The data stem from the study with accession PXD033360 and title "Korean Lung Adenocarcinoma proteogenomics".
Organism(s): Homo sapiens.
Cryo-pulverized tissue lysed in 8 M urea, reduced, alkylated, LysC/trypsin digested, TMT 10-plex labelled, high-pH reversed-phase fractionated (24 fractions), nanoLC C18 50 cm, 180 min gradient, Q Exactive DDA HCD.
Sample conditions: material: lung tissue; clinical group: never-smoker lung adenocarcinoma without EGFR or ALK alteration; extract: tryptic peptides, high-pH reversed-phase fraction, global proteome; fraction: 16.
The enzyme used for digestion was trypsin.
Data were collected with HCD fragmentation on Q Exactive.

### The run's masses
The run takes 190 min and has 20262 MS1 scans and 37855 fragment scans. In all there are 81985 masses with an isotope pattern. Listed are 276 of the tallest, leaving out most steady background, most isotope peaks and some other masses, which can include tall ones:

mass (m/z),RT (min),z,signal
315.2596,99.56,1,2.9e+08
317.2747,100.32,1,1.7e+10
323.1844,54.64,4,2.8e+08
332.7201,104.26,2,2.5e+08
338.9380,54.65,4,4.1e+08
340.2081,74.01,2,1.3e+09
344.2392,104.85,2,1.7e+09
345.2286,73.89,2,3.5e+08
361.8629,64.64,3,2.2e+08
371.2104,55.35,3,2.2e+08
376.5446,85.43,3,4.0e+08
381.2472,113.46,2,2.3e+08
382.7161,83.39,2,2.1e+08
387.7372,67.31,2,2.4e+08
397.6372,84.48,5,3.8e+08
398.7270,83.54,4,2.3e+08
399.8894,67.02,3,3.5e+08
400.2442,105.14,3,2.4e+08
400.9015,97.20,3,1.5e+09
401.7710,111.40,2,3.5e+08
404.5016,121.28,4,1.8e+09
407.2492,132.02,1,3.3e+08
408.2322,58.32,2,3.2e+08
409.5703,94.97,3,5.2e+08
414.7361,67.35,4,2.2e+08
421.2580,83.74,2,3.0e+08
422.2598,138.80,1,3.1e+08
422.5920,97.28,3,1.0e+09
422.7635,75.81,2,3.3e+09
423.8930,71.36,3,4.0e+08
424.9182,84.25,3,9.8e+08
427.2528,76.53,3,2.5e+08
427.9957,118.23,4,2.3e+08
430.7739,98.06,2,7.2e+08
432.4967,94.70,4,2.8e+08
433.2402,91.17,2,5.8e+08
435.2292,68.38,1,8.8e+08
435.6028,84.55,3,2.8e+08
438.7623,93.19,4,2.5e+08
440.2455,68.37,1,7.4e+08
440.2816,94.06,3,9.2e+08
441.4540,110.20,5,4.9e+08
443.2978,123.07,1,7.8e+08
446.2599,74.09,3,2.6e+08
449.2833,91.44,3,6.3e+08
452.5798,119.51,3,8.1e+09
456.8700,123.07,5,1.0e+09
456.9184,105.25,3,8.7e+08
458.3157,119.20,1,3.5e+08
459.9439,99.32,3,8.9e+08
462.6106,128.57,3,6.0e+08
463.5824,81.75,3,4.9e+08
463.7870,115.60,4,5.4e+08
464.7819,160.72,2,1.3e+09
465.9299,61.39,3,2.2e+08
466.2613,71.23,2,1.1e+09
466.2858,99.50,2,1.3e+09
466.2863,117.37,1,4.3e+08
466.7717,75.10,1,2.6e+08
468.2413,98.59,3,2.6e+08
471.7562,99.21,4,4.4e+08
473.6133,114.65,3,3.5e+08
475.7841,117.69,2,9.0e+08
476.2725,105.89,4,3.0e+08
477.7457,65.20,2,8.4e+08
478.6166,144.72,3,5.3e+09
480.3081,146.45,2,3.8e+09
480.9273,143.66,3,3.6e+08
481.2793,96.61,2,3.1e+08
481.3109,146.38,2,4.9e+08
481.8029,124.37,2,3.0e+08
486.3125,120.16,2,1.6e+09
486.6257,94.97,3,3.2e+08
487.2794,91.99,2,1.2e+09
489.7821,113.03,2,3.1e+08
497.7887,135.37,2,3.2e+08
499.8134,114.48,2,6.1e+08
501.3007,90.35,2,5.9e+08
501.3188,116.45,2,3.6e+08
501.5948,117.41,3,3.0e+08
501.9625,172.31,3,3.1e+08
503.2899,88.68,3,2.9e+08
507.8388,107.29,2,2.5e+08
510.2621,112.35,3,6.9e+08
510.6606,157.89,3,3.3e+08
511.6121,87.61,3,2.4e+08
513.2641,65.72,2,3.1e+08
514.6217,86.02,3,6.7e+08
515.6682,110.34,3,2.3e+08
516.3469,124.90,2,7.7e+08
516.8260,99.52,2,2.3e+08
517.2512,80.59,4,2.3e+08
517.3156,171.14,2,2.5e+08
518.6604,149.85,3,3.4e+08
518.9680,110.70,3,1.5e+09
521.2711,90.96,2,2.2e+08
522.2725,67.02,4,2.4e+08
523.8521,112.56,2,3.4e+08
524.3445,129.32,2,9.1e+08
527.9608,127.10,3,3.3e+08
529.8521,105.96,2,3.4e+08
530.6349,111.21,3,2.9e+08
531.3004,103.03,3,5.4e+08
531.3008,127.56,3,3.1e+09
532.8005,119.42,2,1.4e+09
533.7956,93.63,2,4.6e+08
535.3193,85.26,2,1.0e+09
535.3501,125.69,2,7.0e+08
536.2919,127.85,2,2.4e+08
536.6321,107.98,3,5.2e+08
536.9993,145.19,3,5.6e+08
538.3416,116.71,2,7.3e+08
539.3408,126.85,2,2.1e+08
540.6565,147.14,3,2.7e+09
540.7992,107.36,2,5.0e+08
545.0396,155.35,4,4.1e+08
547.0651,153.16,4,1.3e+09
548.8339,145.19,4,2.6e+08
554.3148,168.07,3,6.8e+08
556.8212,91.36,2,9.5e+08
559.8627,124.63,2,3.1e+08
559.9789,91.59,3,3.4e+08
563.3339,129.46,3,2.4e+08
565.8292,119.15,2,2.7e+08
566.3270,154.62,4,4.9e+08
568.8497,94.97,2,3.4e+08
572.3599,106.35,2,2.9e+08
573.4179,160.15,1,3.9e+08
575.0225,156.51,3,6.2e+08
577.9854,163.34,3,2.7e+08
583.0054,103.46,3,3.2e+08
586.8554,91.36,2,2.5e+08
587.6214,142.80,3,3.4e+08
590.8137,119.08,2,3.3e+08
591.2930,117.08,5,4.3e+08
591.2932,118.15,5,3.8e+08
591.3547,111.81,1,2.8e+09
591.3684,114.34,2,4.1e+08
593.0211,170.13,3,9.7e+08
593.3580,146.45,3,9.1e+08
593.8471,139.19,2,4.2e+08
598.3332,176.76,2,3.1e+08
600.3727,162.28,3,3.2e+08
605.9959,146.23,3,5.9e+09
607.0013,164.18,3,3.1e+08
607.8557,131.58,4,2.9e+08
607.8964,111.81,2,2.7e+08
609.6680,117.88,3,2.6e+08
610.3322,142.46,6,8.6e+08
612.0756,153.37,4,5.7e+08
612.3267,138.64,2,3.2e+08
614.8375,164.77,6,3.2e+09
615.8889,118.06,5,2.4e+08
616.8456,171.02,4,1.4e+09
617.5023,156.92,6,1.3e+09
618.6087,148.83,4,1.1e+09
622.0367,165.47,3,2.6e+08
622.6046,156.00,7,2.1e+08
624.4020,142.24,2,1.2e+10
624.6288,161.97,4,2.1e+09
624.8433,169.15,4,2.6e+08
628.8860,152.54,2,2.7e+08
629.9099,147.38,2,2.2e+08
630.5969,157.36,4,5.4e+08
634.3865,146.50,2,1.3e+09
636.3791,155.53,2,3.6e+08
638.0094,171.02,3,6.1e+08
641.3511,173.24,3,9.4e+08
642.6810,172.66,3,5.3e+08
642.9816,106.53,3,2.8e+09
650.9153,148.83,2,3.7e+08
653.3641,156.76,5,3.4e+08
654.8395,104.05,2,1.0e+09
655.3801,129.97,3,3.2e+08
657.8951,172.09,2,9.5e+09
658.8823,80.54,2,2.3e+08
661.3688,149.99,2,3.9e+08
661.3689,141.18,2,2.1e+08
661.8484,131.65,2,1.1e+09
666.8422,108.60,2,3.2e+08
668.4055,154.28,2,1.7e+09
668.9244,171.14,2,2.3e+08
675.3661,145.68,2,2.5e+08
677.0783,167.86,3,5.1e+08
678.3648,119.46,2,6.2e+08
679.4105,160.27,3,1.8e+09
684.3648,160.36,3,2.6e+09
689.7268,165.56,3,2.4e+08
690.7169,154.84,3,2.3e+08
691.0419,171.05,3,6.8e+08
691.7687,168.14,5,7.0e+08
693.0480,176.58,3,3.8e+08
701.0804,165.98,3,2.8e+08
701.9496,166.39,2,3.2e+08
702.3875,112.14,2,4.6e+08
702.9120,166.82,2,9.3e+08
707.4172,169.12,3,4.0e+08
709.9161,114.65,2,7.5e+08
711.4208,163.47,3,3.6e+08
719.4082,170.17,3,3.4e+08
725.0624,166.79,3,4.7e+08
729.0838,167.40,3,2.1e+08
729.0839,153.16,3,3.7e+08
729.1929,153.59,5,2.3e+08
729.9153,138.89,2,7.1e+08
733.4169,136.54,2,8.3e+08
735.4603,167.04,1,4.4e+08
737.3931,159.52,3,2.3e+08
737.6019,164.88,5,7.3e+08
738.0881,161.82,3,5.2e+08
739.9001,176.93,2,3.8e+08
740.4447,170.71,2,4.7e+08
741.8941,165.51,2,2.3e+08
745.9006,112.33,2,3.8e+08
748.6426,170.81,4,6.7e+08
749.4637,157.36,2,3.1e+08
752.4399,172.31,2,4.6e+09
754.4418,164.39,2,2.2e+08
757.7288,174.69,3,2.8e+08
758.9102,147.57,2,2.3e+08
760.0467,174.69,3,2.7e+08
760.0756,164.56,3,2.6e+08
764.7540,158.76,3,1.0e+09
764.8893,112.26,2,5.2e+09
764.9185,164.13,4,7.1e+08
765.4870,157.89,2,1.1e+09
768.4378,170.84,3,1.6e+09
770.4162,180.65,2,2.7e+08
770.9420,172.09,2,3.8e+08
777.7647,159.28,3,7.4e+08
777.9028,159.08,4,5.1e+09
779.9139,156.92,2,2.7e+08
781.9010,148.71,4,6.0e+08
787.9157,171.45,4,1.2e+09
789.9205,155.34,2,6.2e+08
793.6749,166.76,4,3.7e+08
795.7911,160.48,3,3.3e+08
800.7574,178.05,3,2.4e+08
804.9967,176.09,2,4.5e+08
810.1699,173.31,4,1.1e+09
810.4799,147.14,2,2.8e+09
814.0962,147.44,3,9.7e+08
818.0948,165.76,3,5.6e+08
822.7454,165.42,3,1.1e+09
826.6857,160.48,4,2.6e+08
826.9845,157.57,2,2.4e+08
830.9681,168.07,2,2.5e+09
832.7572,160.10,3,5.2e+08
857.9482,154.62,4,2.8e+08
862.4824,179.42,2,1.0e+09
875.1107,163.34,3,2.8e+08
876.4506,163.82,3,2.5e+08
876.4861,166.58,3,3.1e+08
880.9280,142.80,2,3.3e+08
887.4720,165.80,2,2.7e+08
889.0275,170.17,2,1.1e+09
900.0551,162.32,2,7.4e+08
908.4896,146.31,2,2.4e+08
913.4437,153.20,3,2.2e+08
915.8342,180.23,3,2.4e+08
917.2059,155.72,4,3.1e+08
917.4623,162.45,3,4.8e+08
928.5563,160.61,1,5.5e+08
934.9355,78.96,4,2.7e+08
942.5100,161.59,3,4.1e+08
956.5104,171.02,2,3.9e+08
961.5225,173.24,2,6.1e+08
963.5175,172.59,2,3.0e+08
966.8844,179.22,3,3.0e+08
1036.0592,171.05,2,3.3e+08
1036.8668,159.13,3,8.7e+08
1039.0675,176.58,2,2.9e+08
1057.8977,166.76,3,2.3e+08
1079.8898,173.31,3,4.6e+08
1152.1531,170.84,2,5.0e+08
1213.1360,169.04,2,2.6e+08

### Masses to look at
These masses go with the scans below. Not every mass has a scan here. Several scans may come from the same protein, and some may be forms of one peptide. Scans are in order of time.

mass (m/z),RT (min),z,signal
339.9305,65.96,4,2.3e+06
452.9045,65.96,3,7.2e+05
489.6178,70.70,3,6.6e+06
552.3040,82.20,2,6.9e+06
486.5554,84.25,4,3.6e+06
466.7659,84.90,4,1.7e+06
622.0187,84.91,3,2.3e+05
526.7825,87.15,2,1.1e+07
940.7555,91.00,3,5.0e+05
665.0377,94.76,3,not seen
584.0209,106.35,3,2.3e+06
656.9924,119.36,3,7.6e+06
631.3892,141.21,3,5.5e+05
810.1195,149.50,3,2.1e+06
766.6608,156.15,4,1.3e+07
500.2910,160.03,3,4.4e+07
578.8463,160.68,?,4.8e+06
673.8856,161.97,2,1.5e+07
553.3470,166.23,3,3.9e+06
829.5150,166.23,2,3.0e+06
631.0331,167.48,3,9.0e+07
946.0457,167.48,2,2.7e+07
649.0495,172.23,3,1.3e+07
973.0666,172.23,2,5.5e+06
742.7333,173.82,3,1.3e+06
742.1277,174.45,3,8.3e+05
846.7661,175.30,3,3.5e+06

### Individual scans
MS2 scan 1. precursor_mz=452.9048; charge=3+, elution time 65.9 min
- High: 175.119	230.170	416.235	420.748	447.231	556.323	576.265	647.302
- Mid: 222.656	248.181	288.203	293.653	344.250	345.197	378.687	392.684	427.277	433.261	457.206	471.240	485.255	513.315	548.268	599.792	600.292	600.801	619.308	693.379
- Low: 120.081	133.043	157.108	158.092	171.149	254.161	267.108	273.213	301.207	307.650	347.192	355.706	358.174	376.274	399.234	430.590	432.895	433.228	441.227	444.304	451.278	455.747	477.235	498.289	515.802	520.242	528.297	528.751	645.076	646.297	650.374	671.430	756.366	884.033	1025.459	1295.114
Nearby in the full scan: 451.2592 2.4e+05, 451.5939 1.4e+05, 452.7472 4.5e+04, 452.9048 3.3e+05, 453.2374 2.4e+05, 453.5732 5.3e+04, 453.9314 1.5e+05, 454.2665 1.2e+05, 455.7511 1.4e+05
Leading candidate: [+229.1629]-ADC[+57.0215]AHELRR
Confidence: secure
Ion assignments: y1+ 175.119, y3+ 444.304, y3++ 222.656, y5++ 355.706, y7++ 471.240, y8++ 528.751, b1+ 301.207, b2+ 416.235, b3+ 576.265, b4+ 647.302, b5++ 392.684, b6++ 457.206, y1-H2O+ 157.108, y1-NH3+ 158.092, y3-NH3+ 427.277, y4-NH3+ 556.323, y5-NH3+ 693.379, y5-NH3++ 347.192, y8-NH3++ 520.242, a1+ 273.213, a3+ 548.268, a4+ 619.308, p-NH3+++ 447.231, int. HE 267.108, int. ELR 399.234, immonium C(cam) 133.043, whole tag 230.170

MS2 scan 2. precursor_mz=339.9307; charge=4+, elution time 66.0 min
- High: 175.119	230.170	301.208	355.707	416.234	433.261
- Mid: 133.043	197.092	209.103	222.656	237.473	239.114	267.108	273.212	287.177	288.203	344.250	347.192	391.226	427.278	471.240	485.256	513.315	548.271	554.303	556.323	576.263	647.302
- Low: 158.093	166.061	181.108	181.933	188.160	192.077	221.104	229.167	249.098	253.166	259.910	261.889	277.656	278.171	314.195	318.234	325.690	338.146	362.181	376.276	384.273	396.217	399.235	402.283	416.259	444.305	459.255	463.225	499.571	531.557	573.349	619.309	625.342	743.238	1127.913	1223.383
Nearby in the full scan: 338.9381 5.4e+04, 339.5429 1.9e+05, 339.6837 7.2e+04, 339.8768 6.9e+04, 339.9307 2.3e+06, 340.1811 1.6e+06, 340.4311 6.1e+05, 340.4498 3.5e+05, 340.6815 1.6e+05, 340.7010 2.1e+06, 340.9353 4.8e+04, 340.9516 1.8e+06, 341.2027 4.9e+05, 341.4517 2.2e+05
Same neutral mass as scan 1, in a different charge state and at about the same time. Shared peaks include that scan's b2+, b3+, b4+, y1+, y3+, y3++, y5++ and y7++.
Leading candidate: [+229.1629]-ADC[+57.0215]AHELRR
Confidence: secure
Ion assignments: y1+ 175.119, y3+ 444.305, y3++ 222.656, y4+ 573.349, y4++ 287.177, y5++ 355.707, y5+++ 237.473, y6++ 391.226, y7++ 471.240, b1+ 301.208, b2+ 416.234, b3+ 576.263, b4+ 647.302, y1-NH3+ 158.093, y2-NH3+ 314.195, y3-NH3+ 427.278, y4-NH3+ 556.323, y4-H2O++ 278.171, y5-NH3++ 347.192, a1+ 273.212, a3+ 548.271, a4+ 619.309, int. AH-CO 181.108, int. AH 209.103, int. HE-CO 239.114, int. HE-H2O 249.098, int. HE 267.108, int. AHE 338.146, int. ELR 399.235, immonium C(cam) 133.043, whole tag 230.170

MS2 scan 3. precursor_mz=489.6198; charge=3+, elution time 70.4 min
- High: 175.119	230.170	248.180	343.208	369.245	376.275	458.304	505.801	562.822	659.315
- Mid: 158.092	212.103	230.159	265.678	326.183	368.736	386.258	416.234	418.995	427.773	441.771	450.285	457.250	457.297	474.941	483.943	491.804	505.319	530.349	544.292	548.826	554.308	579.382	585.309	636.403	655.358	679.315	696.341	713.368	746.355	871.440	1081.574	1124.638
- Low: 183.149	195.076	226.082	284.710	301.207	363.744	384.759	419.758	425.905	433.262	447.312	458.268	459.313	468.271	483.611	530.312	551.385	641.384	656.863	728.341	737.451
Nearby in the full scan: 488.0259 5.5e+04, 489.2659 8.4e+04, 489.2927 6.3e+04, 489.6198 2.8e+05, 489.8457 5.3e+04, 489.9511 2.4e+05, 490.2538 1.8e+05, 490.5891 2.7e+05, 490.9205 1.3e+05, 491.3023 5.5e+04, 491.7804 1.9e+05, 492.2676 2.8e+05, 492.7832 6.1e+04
Leading candidate: [+229.1629]-RPLGTQQNPAR
Confidence: secure
Ion assignments: y1+ 175.119, y3+ 343.208, y4+ 457.250, y5+ 585.309, y6+ 713.368, y8+ 871.440, y10+ 1081.574, b6++ 441.771, b7++ 505.801, b8+ 1124.638, b8++ 562.822, y1-NH3+ 158.092, y3-NH3+ 326.183, y6-NH3+ 696.341, b3-NH3+ 579.382, b4-NH3+ 636.403, b5-NH3+ 737.451, b5-H2O++ 368.736, b6-NH3++ 433.262, b8-NH3++ 554.308, p-H2O+++ 483.611, p-NH3+++ 483.943, whole tag 230.170

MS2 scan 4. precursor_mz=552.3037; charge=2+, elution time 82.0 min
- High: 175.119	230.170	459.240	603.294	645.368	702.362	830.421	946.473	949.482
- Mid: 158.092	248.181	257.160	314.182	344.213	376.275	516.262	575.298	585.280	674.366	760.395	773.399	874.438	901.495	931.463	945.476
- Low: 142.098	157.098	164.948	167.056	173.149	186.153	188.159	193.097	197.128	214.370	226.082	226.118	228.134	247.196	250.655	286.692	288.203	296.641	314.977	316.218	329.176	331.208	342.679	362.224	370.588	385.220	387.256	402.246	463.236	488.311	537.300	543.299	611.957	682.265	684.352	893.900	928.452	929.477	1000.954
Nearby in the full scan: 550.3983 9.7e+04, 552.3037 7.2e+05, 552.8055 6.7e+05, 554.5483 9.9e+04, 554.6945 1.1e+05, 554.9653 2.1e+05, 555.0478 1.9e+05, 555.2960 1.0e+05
Leading candidate: [+229.1629]-NDGSVAGVR
Confidence: secure
Ion assignments: y1+ 175.119, y3+ 331.208, y4+ 402.246, y7+ 645.368, y8+ 760.395, b1+ 344.213, b2+ 459.240, b3+ 516.262, b4+ 603.294, b5+ 702.362, b6+ 773.399, b7+ 830.421, y1-NH3+ 158.092, y2-NH3+ 257.160, y3-NH3+ 314.182, y4-NH3+ 385.220, b4-H2O+ 585.280, b5-H2O+ 684.352, a1+ 316.218, a4+ 575.298, a5+ 674.366, p-H2O++ 543.299, int. GV 157.098, int. VAG 228.134, whole tag 230.170

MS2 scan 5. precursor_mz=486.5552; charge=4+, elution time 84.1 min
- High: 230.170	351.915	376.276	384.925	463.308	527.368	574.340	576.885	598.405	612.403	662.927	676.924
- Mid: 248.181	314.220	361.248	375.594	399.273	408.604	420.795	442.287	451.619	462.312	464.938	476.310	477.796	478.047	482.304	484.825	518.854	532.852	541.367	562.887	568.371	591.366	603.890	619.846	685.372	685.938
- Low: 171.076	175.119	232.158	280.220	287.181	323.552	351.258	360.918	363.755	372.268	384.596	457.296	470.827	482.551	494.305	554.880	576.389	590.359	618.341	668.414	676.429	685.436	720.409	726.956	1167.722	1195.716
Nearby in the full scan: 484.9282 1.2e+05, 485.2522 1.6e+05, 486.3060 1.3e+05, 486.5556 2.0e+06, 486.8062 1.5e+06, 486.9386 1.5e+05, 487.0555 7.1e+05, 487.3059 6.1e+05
Leading candidate: [+229.1629]-K[+229.1629]RPQIAAEQSK[+229.1629]
Confidence: secure
Ion assignments: y1+ 376.276, y2+ 463.308, y2++ 232.158, y3+ 591.366, y4+ 720.409, b2++ 372.268, b3++ 420.795, b4++ 484.825, b4+++ 323.552, b5++ 541.367, b5+++ 361.248, b6++ 576.885, b6+++ 384.925, b7++ 612.403, b7+++ 408.604, b8++ 676.924, b8+++ 451.619, b9+++ 494.305, y3-NH3+ 574.340, y3-H2O++ 287.181, b2-NH3++ 363.755, b4-NH3++ 476.310, b5-NH3++ 532.852, b6-NH3++ 568.371, b7-NH3++ 603.890, b8-NH3++ 668.414, p-NH3++++ 482.304, whole tag 230.170, p-NH3++++ iso1 482.551

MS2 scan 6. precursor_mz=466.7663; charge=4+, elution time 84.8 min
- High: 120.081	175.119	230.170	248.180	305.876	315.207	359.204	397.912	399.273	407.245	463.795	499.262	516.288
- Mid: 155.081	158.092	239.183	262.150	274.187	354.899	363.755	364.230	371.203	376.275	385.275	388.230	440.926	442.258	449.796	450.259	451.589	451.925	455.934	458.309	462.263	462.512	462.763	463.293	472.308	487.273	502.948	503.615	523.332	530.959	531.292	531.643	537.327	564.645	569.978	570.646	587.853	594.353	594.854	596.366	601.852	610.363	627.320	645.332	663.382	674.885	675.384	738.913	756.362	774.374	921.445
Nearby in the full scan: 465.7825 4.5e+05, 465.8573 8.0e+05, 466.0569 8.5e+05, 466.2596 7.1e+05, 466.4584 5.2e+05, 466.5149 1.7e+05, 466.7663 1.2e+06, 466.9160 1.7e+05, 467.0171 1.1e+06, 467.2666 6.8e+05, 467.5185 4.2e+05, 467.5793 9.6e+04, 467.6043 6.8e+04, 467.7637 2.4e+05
Leading candidate: [+229.1629]-RK[+229.1629]AEFEEQNVR
Confidence: secure
Ion assignments: y1+ 175.119, y2+ 274.187, y3+ 388.230, y4+ 516.288, y5+ 645.332, y6+ 774.374, y7+ 921.445, b4++ 472.308, b4+++ 315.207, b5+++ 364.230, b6++ 610.363, b6+++ 407.245, b7++ 674.885, b7+++ 450.259, b8++ 738.913, b9+++ 530.959, y1-NH3+ 158.092, y3-NH3+ 371.203, y4-NH3+ 499.262, y5-H2O+ 627.320, y6-H2O+ 756.362, b2-NH3++ 363.755, b3-NH3++ 399.273, b4-NH3++ 463.795, b5-NH3++ 537.327, b6-NH3++ 601.852, p-H2O++++ 462.263, p-NH3++++ 462.512, immonium F 120.081, whole tag 230.170, p-NH3++++ iso1 462.763, b9+++ iso1 531.292, b7++ iso1 675.384

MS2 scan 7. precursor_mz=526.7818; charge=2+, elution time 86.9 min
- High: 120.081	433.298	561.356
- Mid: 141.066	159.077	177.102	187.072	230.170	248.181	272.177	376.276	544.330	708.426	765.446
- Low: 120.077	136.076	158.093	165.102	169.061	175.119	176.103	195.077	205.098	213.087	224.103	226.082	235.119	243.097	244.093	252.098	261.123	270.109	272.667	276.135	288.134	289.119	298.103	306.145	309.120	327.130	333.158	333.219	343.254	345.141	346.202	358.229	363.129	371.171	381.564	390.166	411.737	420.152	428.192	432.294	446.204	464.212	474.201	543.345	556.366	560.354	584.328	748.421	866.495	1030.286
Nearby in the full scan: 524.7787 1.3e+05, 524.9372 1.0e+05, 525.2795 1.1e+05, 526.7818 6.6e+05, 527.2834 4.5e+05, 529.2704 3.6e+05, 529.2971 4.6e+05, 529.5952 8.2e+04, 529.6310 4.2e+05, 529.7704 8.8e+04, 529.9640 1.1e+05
Leading candidate: GETGFQGK[+229.1629]
Confidence: secure
Ion assignments: y1+ 376.276, y2+ 433.298, y3+ 561.356, y4+ 708.426, y5+ 765.446, y6+ 866.495, b2+ 187.072, b4+ 345.141, y3-H2O+ 543.345, y3-NH3+ 544.330, y4-NH3++ 346.202, y5-NH3+ 748.421, b2-H2O+ 169.061, b3-H2O+ 270.109, b4-H2O+ 327.130, b5-H2O+ 474.201, a2+ 159.077, int. GF-CO 177.102, int. GF 205.098, int. FQ 276.135, int. TGF-H2O 288.134, int. TGF 306.145, int. GFQ 333.158, immonium F 120.081, whole tag 230.170

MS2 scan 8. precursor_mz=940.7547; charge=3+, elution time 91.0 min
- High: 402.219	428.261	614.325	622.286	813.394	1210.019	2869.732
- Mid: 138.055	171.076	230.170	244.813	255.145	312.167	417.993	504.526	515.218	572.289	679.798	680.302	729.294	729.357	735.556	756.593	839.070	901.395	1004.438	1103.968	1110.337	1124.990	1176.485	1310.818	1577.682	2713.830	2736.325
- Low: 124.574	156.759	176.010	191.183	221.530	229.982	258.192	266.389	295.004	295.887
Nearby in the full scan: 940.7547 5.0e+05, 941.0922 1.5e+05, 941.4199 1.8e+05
Leading candidate: [+229.1629]-GDP[+15.9949]GPSGPP[+15.9949]GPP[+15.9949]GDDGERGDDGEVGPR
Confidence: outside chance
Ion assignments: y4+ 428.261, y6+ 614.325, y7+ 729.357, y9+ 901.395, y12++ 622.286, y13++ 679.798, y20++ 1004.438, y23++ 1124.990, y25++ 1210.019, b2+ 402.219, b4+ 572.289, b7+ 813.394, b15+ 1577.682, b21++ 1103.968, y2-NH3+ 255.145, y3-NH3+ 312.167, int. P[+15.9949]G 171.076, whole tag 230.170, y13++ iso1 680.302

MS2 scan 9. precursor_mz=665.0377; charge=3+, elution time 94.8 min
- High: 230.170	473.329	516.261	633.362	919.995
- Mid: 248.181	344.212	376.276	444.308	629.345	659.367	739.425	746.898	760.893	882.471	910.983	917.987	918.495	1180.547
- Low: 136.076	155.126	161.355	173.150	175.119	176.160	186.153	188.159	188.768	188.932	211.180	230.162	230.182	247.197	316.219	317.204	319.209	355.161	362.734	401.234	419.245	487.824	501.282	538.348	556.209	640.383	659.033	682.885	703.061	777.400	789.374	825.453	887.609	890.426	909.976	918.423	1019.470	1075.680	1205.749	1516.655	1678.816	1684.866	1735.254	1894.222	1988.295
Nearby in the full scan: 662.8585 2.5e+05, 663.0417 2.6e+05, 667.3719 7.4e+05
Leading candidate: [+229.1629]-NGDIC[+57.0215]ETSGK[+229.1629]PK[+229.1629]
Confidence: secure
Ion assignments: y1+ 376.276, y2+ 473.329, y4+ 887.609, y4++ 444.308, y5++ 487.824, y6+ 1075.680, y6++ 538.348, y8++ 682.885, y9++ 739.425, y11++ 825.453, b1+ 344.212, b2+ 401.234, b3+ 516.261, b4+ 629.345, b5+ 789.374, b6+ 918.423, b7+ 1019.470, b10++ 760.893, a1+ 316.219, a6+ 890.426, p-H2O+++ 659.033, p-NH3+++ 659.367, whole tag 230.170

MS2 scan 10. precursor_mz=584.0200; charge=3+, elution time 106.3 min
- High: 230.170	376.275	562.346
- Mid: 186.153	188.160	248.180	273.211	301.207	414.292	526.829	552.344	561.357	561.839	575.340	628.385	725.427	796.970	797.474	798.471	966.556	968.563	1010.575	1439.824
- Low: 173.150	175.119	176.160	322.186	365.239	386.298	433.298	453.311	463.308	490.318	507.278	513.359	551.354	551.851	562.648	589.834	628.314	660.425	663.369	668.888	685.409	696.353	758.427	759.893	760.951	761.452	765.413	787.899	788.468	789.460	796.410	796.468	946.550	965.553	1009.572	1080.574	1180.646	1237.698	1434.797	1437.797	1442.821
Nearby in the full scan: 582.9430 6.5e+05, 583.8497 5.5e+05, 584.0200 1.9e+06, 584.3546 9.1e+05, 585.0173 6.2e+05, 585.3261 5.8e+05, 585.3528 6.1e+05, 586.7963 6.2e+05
Leading candidate: [+229.1629]-ALVDGC[+57.0215]ATK[+229.1629]K[+229.1629]
Confidence: secure
Ion assignments: y1+ 376.275, y4++ 453.311, y6++ 561.839, y7+ 1237.698, y8++ 668.888, y9++ 725.427, b1+ 301.207, b2+ 414.292, b3+ 513.359, b4+ 628.385, b5+ 685.409, a1+ 273.211, a2+ 386.298, whole tag 230.170

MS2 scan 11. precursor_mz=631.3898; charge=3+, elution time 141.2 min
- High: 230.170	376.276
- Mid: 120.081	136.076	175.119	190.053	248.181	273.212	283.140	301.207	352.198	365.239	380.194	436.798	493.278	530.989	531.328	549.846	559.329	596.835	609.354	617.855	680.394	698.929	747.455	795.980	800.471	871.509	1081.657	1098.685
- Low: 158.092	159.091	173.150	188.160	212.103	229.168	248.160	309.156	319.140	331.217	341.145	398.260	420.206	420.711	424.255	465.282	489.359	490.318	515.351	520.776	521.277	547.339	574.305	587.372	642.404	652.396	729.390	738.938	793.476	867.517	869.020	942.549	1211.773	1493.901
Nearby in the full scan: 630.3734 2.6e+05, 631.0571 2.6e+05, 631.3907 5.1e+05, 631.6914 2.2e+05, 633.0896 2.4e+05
Leading candidate: [+229.1629]-APPNALPENLLRK[+229.1629] with an M+1 precursor
Confidence: secure
Ion assignments: y1+ 376.276, y5++ 436.798, y7+ 1098.685, y7++ 549.846, y8+ 1211.773, y10++ 698.929, y11+ 1493.901, y11++ 747.455, y12++ 795.980, y12+++ 530.989, b1+ 301.207, b2+ 398.260, b4+ 609.354, b5+ 680.394, b6+ 793.476, y2-NH3+ 515.351, y7-NH3+ 1081.657, y11-NH3++ 738.938, a1+ 273.212, a5+ 652.396, int. PNA 283.140, int. PPN 309.156, int. PEN 341.145, int. PPNA 380.194, int. PPNAL 493.278, whole tag 230.170, y12+++ iso1 531.328

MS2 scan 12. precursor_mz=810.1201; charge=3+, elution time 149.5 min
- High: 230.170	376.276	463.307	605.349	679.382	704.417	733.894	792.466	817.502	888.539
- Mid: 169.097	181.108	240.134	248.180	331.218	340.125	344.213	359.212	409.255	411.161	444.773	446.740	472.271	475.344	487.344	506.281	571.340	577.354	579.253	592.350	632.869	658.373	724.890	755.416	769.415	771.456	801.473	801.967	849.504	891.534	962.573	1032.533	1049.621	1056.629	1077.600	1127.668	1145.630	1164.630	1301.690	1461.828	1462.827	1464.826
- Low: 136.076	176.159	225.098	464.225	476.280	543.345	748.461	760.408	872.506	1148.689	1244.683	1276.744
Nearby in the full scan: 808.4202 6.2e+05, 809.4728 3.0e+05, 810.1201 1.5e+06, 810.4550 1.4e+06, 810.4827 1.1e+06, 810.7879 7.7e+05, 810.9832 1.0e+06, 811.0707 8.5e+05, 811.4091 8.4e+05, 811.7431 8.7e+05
Leading candidate: [+229.1629]-EFVVIAPAAHSDAVLSESK[+229.1629]
Confidence: secure
Ion assignments: y1+ 376.276, y2+ 463.307, y3+ 592.350, y4+ 679.382, y5+ 792.466, y6+ 891.534, y7+ 962.573, y8+ 1077.600, y9+ 1164.630, y10+ 1301.690, b1+ 359.212, b2+ 506.281, b3+ 605.349, b4+ 704.417, b5+ 817.502, b6+ 888.539, b8+ 1056.629, b9+ 1127.668, b10++ 632.869, b12++ 733.894, b13++ 769.415, b12-H2O++ 724.890, b13-H2O++ 760.408, a1+ 331.218, a3+ 577.354, int. AP 169.097, int. HS 225.098, int. APA 240.134, int. HSD 340.125, int. AHSD 411.161, int. PAAHS 464.225, int. PAAHSD 579.253, whole tag 230.170
Looks chimeric with: [+229.1629]-NQVSLTC[+57.0215]LVK[+229.1629] (2+, m/z 810.48): b2+ 472.271, y2+ 475.344, b3+ 571.340, b4+ 658.373, y4+ 748.461, b5+ 771.456, y5+ 849.504, b6+ 872.506, b7+ 1032.533, y7+ 1049.621, y8+ 1148.689, b9+ 1244.683, y9+ 1276.744

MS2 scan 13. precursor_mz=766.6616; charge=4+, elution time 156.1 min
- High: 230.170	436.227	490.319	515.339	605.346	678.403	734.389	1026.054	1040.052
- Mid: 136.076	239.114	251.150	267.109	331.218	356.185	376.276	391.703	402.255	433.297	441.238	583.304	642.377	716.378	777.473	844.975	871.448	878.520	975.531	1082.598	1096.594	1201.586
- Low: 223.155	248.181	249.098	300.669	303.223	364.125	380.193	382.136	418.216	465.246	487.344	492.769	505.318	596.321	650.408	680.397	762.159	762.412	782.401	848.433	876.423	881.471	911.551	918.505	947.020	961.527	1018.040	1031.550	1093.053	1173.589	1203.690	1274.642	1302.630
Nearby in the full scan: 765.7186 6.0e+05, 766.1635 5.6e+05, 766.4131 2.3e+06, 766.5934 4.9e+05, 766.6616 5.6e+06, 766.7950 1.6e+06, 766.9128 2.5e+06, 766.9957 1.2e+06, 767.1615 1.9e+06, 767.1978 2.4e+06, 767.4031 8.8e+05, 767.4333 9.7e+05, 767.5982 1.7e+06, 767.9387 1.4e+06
Leading candidate: [+229.1629]-TALYVTPLDRVTEFGGELHEDGGK[+229.1629] with an M+1 precursor
Confidence: secure
Ion assignments: y1+ 376.276, y2+ 433.297, y3+ 490.319, y4+ 605.346, y5+ 734.389, y6+ 871.448, y6++ 436.227, y7++ 492.769, y18++ 1093.053, y21++ 1274.642, b1+ 331.218, b2+ 402.255, b3+ 515.339, b4+ 678.403, b5+ 777.473, b6+ 878.520, b9+ 1203.690, b10++ 680.397, b13++ 844.975, b14++ 918.505, b15++ 947.020, b16++ 975.531, b17++ 1040.052, b18++ 1096.594, y5-H2O+ 716.378, a1+ 303.223, a3+ 487.344, a4+ 650.408, p-NH3++++ 762.159, int. LH-CO 223.155, int. HE-CO 239.114, int. HE-H2O 249.098, int. LH 251.150, int. HE 267.109, int. HED-H2O 364.125, int. ELH 380.193, int. HED 382.136, immonium Y 136.076, whole tag 230.170, p-NH3++++ iso1 762.412

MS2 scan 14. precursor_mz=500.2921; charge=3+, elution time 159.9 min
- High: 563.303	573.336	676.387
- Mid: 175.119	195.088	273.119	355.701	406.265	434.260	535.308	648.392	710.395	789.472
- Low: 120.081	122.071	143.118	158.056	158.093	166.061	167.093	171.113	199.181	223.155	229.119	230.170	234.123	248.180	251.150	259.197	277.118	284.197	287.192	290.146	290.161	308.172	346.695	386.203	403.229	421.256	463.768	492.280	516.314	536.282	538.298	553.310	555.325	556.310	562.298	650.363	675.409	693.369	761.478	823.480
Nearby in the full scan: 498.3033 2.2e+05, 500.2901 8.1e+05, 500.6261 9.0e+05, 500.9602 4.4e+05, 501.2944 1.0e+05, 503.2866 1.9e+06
Leading candidate: [+229.1629]-GFEIIHGLLDR
Confidence: secure
Ion assignments: y1+ 175.119, y2+ 290.146, y3+ 403.229, y4+ 516.314, y5+ 573.336, y6+ 710.395, y6++ 355.701, y7+ 823.480, b1+ 287.192, b2+ 434.260, b3+ 563.303, b4+ 676.387, b5+ 789.472, b6++ 463.768, b7++ 492.280, y1-NH3+ 158.093, y2-NH3+ 273.119, y3-NH3+ 386.203, y5-H2O+ 555.325, y5-NH3+ 556.310, y6-NH3+ 693.369, y6-H2O++ 346.695, a1+ 259.197, a2+ 406.265, a3+ 535.308, a4+ 648.392, a5+ 761.478, int. GL-CO 143.118, int. HG-CO 167.093, int. GL 171.113, int. HG 195.088, int. IH-CO 223.155, int. LD 229.119, int. IH 251.150, int. FE 277.118, int. GLL 284.197, int. IHG 308.172, int. IIHG 421.256, immonium F 120.081, whole tag 230.170

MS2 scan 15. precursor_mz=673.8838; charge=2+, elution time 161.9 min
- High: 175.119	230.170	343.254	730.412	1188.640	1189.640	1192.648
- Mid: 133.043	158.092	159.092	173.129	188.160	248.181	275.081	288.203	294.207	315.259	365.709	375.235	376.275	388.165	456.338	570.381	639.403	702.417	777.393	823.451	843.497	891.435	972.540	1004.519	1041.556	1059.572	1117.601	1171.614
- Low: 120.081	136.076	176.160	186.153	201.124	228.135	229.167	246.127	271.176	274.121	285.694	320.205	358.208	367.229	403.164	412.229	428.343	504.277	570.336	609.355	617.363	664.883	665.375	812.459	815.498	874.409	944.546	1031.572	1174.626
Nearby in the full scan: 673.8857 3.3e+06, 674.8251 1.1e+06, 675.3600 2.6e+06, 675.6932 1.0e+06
Leading candidate: [+229.1629]-LLNC[+57.0215]LESLR
Confidence: secure
Ion assignments: y1+ 175.119, y2+ 288.203, y3+ 375.235, y4+ 504.277, y5+ 617.363, y6+ 777.393, y7+ 891.435, y8+ 1004.519, b1+ 343.254, b2+ 456.338, b3+ 570.381, b4+ 730.412, b5+ 843.497, b6+ 972.540, b7+ 1059.572, y1-NH3+ 158.092, y2-NH3+ 271.176, y3-NH3+ 358.208, y7-NH3+ 874.409, b7-H2O+ 1041.556, a1+ 315.259, a2+ 428.343, a4+ 702.417, a5+ 815.498, a6+ 944.546, a7+ 1031.572, p-H2O++ 664.883, p-NH3++ 665.375, int. SL-CO 173.129, int. SL 201.124, int. LN 228.135, int. C[+57.0215]L-CO 246.127, int. C[+57.0215]L 274.121, int. NC[+57.0215] 275.081, int. LNC[+57.0215] 388.165, int. C[+57.0215]LE 403.164, immonium C(cam) 133.043, whole tag 230.170

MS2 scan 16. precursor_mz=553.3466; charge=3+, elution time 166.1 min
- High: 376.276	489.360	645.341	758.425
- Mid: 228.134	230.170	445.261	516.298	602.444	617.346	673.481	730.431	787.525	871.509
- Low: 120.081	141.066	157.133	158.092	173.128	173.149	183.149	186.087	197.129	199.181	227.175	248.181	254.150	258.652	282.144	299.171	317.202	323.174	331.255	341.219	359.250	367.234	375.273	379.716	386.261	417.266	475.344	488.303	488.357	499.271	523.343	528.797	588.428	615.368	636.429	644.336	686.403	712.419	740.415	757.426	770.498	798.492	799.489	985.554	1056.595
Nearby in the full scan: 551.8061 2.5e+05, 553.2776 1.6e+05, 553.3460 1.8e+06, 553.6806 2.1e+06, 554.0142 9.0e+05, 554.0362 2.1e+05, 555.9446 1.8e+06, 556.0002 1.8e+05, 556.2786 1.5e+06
Leading candidate: [+229.1629]-SQAEIINALLK[+229.1629]
Confidence: secure
Ion assignments: y1+ 376.276, y2+ 489.360, y3+ 602.444, y4+ 673.481, y5+ 787.525, b1+ 317.202, b2+ 445.261, b3+ 516.298, b4+ 645.341, b5+ 758.425, b6+ 871.509, b7+ 985.554, b8+ 1056.595, y1-NH3+ 359.250, y5-NH3+ 770.498, b3-NH3+ 499.271, b5-H2O+ 740.415, a2+ 417.266, a3+ 488.303, a4+ 617.346, a5+ 730.431, int. NA-CO 158.092, int. NA 186.087, int. II-CO 199.181, int. II 227.175, int. IN 228.134, int. INA 299.171, int. IIN 341.219, whole tag 230.170

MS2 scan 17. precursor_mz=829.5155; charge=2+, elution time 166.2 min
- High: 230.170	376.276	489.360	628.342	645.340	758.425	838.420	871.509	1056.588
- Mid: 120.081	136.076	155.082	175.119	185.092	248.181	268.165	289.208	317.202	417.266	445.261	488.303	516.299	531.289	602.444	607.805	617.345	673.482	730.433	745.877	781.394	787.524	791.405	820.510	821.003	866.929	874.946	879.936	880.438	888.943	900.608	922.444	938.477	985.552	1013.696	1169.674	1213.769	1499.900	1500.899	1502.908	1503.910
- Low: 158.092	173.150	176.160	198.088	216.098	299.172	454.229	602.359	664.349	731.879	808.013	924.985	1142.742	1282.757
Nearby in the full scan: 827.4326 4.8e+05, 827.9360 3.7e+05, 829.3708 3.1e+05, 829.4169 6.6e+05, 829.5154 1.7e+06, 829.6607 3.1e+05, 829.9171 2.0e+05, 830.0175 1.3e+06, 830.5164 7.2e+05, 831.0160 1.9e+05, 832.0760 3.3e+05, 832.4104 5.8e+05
The same neutral mass as scan 16, at another charge and at about the same time. Recurring here: scan 16's b6+, b7+, b8+, y1+, y2+, y3+, y4+ and y5+.
Leading candidate: [+229.1629]-SQAEIINALLK[+229.1629]
Confidence: secure
Ion assignments: y1+ 376.276, y2+ 489.360, y3+ 602.444, y4+ 673.482, y5+ 787.524, y6+ 900.608, y7+ 1013.696, y8+ 1142.742, y9+ 1213.769, b1+ 317.202, b2+ 445.261, b3+ 516.299, b4+ 645.340, b5+ 758.425, b6+ 871.509, b7+ 985.552, b8+ 1056.588, b9+ 1169.674, b10+ 1282.757, a1+ 289.208, a2+ 417.266, a3+ 488.303, a4+ 617.345, a5+ 730.433, p-H2O++ 820.510, p-NH3++ 821.003, int. INA 299.172, whole tag 230.170

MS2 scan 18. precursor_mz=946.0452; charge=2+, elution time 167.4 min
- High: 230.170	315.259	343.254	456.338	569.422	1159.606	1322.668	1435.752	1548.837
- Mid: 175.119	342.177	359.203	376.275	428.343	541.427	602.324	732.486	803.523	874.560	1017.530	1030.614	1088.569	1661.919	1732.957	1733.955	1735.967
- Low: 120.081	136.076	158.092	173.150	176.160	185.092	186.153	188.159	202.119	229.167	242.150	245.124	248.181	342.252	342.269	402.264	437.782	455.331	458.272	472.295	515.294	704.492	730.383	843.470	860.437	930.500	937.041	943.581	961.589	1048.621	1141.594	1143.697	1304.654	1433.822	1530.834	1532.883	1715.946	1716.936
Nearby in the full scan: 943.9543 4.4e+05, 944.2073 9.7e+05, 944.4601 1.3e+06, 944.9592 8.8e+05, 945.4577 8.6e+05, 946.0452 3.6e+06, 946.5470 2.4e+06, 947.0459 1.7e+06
Leading candidate: [+229.1629]-LLIYAASSLQSGVPSR
Confidence: secure
Ion assignments: y1+ 175.119, y3+ 359.203, y4+ 458.272, y5+ 515.294, y6+ 602.324, y7+ 730.383, y8+ 843.470, y9+ 930.500, y10+ 1017.530, y11+ 1088.569, y12+ 1159.606, y13+ 1322.668, y14+ 1435.752, y15+ 1548.837, b1+ 343.254, b2+ 456.338, b3+ 569.422, b4+ 732.486, b5+ 803.523, b6+ 874.560, b7+ 961.589, b8+ 1048.621, b12+ 1433.822, b13+ 1532.883, y1-NH3+ 158.092, y2-NH3+ 245.124, y3-NH3+ 342.177, y12-H2O+ 1141.594, y13-H2O+ 1304.654, y15-H2O+ 1530.834, b7-H2O+ 943.581, b8-H2O+ 1030.614, b9-H2O+ 1143.697, a1+ 315.259, a2+ 428.343, a3+ 541.427, a4+ 704.492, p-H2O++ 937.041, int. PS 185.092, int. LQ 242.150, immonium Y 136.076, whole tag 230.170

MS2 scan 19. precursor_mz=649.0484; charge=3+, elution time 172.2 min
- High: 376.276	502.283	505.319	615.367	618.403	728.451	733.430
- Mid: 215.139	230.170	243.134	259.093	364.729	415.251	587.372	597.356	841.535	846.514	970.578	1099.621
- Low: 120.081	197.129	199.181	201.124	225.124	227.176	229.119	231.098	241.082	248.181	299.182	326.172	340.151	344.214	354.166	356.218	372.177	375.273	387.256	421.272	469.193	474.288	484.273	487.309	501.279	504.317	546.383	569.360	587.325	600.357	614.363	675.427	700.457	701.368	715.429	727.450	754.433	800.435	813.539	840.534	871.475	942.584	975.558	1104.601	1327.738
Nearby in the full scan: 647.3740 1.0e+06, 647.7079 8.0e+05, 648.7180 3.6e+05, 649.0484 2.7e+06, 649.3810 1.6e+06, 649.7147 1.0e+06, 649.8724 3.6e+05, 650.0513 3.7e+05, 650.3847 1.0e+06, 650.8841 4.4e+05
Leading candidate: [+229.1629]-NASILLEELDLEK[+229.1629]
Confidence: secure
Ion assignments: y1+ 376.276, y2+ 505.319, y3+ 618.403, y4+ 733.430, y5+ 846.514, y6+ 975.558, y7+ 1104.601, b1+ 344.214, b2+ 415.251, b3+ 502.283, b4+ 615.367, b5+ 728.451, b6+ 841.535, b7+ 970.578, b8+ 1099.621, b10+ 1327.738, y2-H2O+ 487.309, b3-H2O+ 484.273, b4-H2O+ 597.356, a2+ 387.256, a3+ 474.288, a4+ 587.372, a5+ 700.457, a6+ 813.539, a7+ 942.584, int. IL-CO 199.181, int. SI 201.124, int. LE-CO 215.139, int. LE-H2O 225.124, int. IL 227.176, int. LD 229.119, int. EE-CO 231.098, int. EE-H2O 241.082, int. LE 243.134, int. EE 259.093, int. LEE-H2O 354.166, int. LLE 356.218, int. LEE 372.177, whole tag 230.170

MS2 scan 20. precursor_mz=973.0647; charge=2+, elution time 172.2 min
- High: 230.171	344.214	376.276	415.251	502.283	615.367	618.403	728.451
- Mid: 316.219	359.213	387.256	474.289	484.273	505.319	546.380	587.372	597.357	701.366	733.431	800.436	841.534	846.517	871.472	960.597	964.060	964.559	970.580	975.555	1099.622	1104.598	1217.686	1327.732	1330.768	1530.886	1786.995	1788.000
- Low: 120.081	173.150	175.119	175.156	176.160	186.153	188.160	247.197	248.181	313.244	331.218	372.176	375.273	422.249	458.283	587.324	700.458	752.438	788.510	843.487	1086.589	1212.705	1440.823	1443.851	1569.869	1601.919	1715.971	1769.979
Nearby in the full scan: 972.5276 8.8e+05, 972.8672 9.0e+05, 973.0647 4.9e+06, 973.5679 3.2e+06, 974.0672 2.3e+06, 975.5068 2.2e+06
The same neutral mass as scan 19, at another charge and at about the same time. Recurring here: that scan's b10+, y1+, y2+, y3+, y4+, y5+, y6+ and y7+.
Leading candidate: [+229.1629]-NASILLEELDLEK[+229.1629]
Confidence: secure
Ion assignments: y1+ 376.276, y2+ 505.319, y3+ 618.403, y4+ 733.431, y5+ 846.517, y6+ 975.555, y7+ 1104.598, y8+ 1217.686, y9+ 1330.768, y10+ 1443.851, y11+ 1530.886, y12+ 1601.919, b1+ 344.214, b2+ 415.251, b3+ 502.283, b4+ 615.367, b5+ 728.451, b6+ 841.534, b7+ 970.580, b8+ 1099.622, b9+ 1212.705, b10+ 1327.732, b11+ 1440.823, b12+ 1569.869, y7-H2O+ 1086.589, b3-H2O+ 484.273, b4-H2O+ 597.357, a1+ 316.219, a2+ 387.256, a3+ 474.289, a4+ 587.372, a5+ 700.458, p-H2O++ 964.060, p-NH3++ 964.559, int. LEE 372.176, whole tag 230.171

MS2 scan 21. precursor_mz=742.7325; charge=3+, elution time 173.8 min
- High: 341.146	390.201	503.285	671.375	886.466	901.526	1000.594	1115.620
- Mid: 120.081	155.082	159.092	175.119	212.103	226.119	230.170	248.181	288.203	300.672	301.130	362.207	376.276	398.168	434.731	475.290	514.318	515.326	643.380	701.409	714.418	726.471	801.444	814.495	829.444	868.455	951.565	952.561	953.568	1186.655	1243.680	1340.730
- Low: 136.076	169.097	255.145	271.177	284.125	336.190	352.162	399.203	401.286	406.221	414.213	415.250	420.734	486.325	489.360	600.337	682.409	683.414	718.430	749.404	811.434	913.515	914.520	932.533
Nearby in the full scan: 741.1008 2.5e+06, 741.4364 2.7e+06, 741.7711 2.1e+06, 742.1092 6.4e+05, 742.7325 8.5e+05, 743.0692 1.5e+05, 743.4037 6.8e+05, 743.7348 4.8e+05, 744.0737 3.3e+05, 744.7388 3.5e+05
Leading candidate: [+229.1629]-C[+57.0215]LPAASGPGADVSLWNILR
Confidence: secure
Ion assignments: y1+ 175.119, y2+ 288.203, y3+ 401.286, y4+ 515.326, y5+ 701.409, y6+ 814.495, y7+ 901.526, y8+ 1000.594, y9+ 1115.620, y10+ 1186.655, y11+ 1243.680, y12+ 1340.730, b1+ 390.201, b2+ 503.285, b3+ 600.337, b4+ 671.375, b6+ 829.444, b7+ 886.466, y2-NH3+ 271.177, b6-H2O+ 811.434, b7-H2O+ 868.455, a1+ 362.207, a2+ 475.290, a4+ 643.380, a6+ 801.444, int. GP 155.082, int. PA 169.097, int. GPG 212.103, int. PGA 226.119, int. WN 301.130, int. PGAD 341.146, int. LWN 414.213, immonium W 159.092, whole tag 230.170

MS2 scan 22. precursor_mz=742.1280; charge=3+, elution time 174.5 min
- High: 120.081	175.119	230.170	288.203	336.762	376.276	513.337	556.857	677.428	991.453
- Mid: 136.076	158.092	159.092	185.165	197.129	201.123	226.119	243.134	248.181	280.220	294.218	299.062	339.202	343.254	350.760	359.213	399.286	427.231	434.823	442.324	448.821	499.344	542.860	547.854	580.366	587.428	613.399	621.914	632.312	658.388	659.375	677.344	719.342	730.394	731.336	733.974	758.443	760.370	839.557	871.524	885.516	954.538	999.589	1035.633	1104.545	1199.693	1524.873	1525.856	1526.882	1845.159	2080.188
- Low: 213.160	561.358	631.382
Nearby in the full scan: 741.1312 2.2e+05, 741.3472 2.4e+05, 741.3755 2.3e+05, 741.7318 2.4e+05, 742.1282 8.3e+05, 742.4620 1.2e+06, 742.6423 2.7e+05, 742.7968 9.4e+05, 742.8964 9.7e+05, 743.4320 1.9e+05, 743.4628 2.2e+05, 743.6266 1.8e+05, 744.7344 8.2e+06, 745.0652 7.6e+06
Leading candidate: [+229.1629]-K[+229.1629]LPVESIQIVLEELR
Confidence: secure
Ion assignments: y1+ 175.119, y2+ 288.203, y5+ 659.375, y6+ 758.443, y7+ 871.524, y8+ 999.589, y10+ 1199.693, y13+ 1524.873, b1+ 587.428, b1++ 294.218, b2++ 350.760, b3++ 399.286, b4++ 448.821, b5++ 513.337, b6++ 556.857, b7++ 613.399, b8++ 677.428, b9++ 733.974, y1-NH3+ 158.092, b6-H2O++ 547.854, whole tag 230.170

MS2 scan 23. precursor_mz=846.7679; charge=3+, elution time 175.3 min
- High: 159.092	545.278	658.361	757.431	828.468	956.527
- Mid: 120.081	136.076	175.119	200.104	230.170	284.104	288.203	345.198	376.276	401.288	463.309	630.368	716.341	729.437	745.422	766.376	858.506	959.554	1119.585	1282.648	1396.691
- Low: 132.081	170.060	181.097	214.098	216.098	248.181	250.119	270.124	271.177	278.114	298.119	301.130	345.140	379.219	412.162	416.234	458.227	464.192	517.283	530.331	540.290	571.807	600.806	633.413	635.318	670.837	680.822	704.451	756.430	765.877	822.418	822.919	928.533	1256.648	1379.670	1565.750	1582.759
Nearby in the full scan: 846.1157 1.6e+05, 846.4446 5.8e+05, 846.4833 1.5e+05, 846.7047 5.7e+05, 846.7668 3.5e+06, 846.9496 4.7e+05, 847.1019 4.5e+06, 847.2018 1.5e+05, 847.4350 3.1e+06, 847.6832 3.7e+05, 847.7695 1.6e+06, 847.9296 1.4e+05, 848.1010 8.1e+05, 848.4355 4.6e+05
Leading candidate: [+229.1629]-DAELVAQWNYC[+57.0215]TLSQEILR
Confidence: secure
Ion assignments: y1+ 175.119, y2+ 288.203, y3+ 401.288, y4+ 530.331, y6+ 745.422, y7+ 858.506, y8+ 959.554, y9+ 1119.585, y10+ 1282.648, y11+ 1396.691, y12+ 1582.759, b1+ 345.198, b2+ 416.234, b3+ 545.278, b4+ 658.361, b5+ 757.431, b6+ 828.468, b7+ 956.527, b9+ 1256.648, y2-NH3+ 271.177, y11-NH3+ 1379.670, y12-NH3+ 1565.750, a3+ 517.283, a4+ 630.368, a5+ 729.437, a7+ 928.533, int. AQ 200.104, int. SQ 216.098, int. NY-CO 250.119, int. NY 278.114, int. WN 301.130, int. SQE 345.140, int. LSQE 458.227, int. WNY 464.192, immonium Y 136.076, immonium W 159.092, whole tag 230.170

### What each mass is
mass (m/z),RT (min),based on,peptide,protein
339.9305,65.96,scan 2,[+229.1629]-ADC[+57.0215]AHELRR,DHRS1
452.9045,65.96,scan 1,[+229.1629]-ADC[+57.0215]AHELRR,DHRS1
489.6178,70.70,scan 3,[+229.1629]-RPLGTQQNPAR,COL5A1
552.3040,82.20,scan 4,[+229.1629]-NDGSVAGVR,CLIP1
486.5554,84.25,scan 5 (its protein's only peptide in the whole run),[+229.1629]-K[+229.1629]RPQIAAEQSK[+229.1629],SYTL2 (rests on one peptide)
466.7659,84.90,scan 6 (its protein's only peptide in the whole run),[+229.1629]-RK[+229.1629]AEFEEQNVR,CGGBP1 (rests on one peptide)
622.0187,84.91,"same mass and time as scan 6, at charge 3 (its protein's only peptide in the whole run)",[+229.1629]-RK[+229.1629]AEFEEQNVR,CGGBP1 (rests on one peptide)
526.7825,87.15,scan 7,GETGFQGK[+229.1629],COL5A1 (or a close relative)
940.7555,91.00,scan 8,[+229.1629]-GDP[+15.9949]GPSGPP[+15.9949]GPP[+15.9949]GDDGERGDDGEVGPR (only a guess),"COL5A1, if the peptide is right"
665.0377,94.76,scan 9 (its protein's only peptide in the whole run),[+229.1629]-NGDIC[+57.0215]ETSGK[+229.1629]PK[+229.1629],SMN1 (rests on one peptide)
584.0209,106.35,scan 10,[+229.1629]-ALVDGC[+57.0215]ATK[+229.1629]K[+229.1629],COL5A1
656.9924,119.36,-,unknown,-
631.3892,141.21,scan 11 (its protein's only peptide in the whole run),[+229.1629]-APPNALPENLLRK[+229.1629] with an M+1 precursor,MECOM (rests on one peptide)
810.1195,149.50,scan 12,[+229.1629]-EFVVIAPAAHSDAVLSESK[+229.1629],RAB3GAP1
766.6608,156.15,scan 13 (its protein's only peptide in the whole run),[+229.1629]-TALYVTPLDRVTEFGGELHEDGGK[+229.1629] with an M+1 precursor,CGGBP1 (rests on one peptide)
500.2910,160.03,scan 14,[+229.1629]-GFEIIHGLLDR,FARSB
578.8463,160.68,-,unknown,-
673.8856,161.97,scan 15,[+229.1629]-LLNC[+57.0215]LESLR,DIAPH2
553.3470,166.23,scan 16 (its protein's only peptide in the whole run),[+229.1629]-SQAEIINALLK[+229.1629],HEATR3 (rests on one peptide)
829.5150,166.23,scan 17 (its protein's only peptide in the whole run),[+229.1629]-SQAEIINALLK[+229.1629],HEATR3 (rests on one peptide)
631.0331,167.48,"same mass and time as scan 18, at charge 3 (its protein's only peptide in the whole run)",[+229.1629]-LLIYAASSLQSGVPSR,IGKV1D-12 (or a close relative) (rests on one peptide)
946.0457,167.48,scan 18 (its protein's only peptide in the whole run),[+229.1629]-LLIYAASSLQSGVPSR,IGKV1D-12 (or a close relative) (rests on one peptide)
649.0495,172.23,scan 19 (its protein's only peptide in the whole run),[+229.1629]-NASILLEELDLEK[+229.1629],ANKRD17 (rests on one peptide)
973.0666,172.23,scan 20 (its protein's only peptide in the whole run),[+229.1629]-NASILLEELDLEK[+229.1629],ANKRD17 (rests on one peptide)
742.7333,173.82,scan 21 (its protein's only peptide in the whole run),[+229.1629]-C[+57.0215]LPAASGPGADVSLWNILR,OSBPL7 (rests on one peptide)
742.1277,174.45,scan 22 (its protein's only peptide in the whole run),[+229.1629]-K[+229.1629]LPVESIQIVLEELR,VPS25 (rests on one peptide)
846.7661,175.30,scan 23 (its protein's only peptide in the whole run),[+229.1629]-DAELVAQWNYC[+57.0215]TLSQEILR,RTF2 (rests on one peptide)

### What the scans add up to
- Scans 3, 7 and 10: 3 peptides of Collagen alpha-1(V) chain (COL5A1, P20908). These scans cover residues 982-989, 1627-1637 and 1784-1793 of its 1838 residues. 1 of the peptides could also come from a close relative. Scan 8 may belong here too.
- Scans 6 and 13: 2 peptides of CGG triplet repeat-binding protein 1 (CGGBP1, Q9UFW8). These scans cover residues 17-40 and 70-80 of its 167 residues.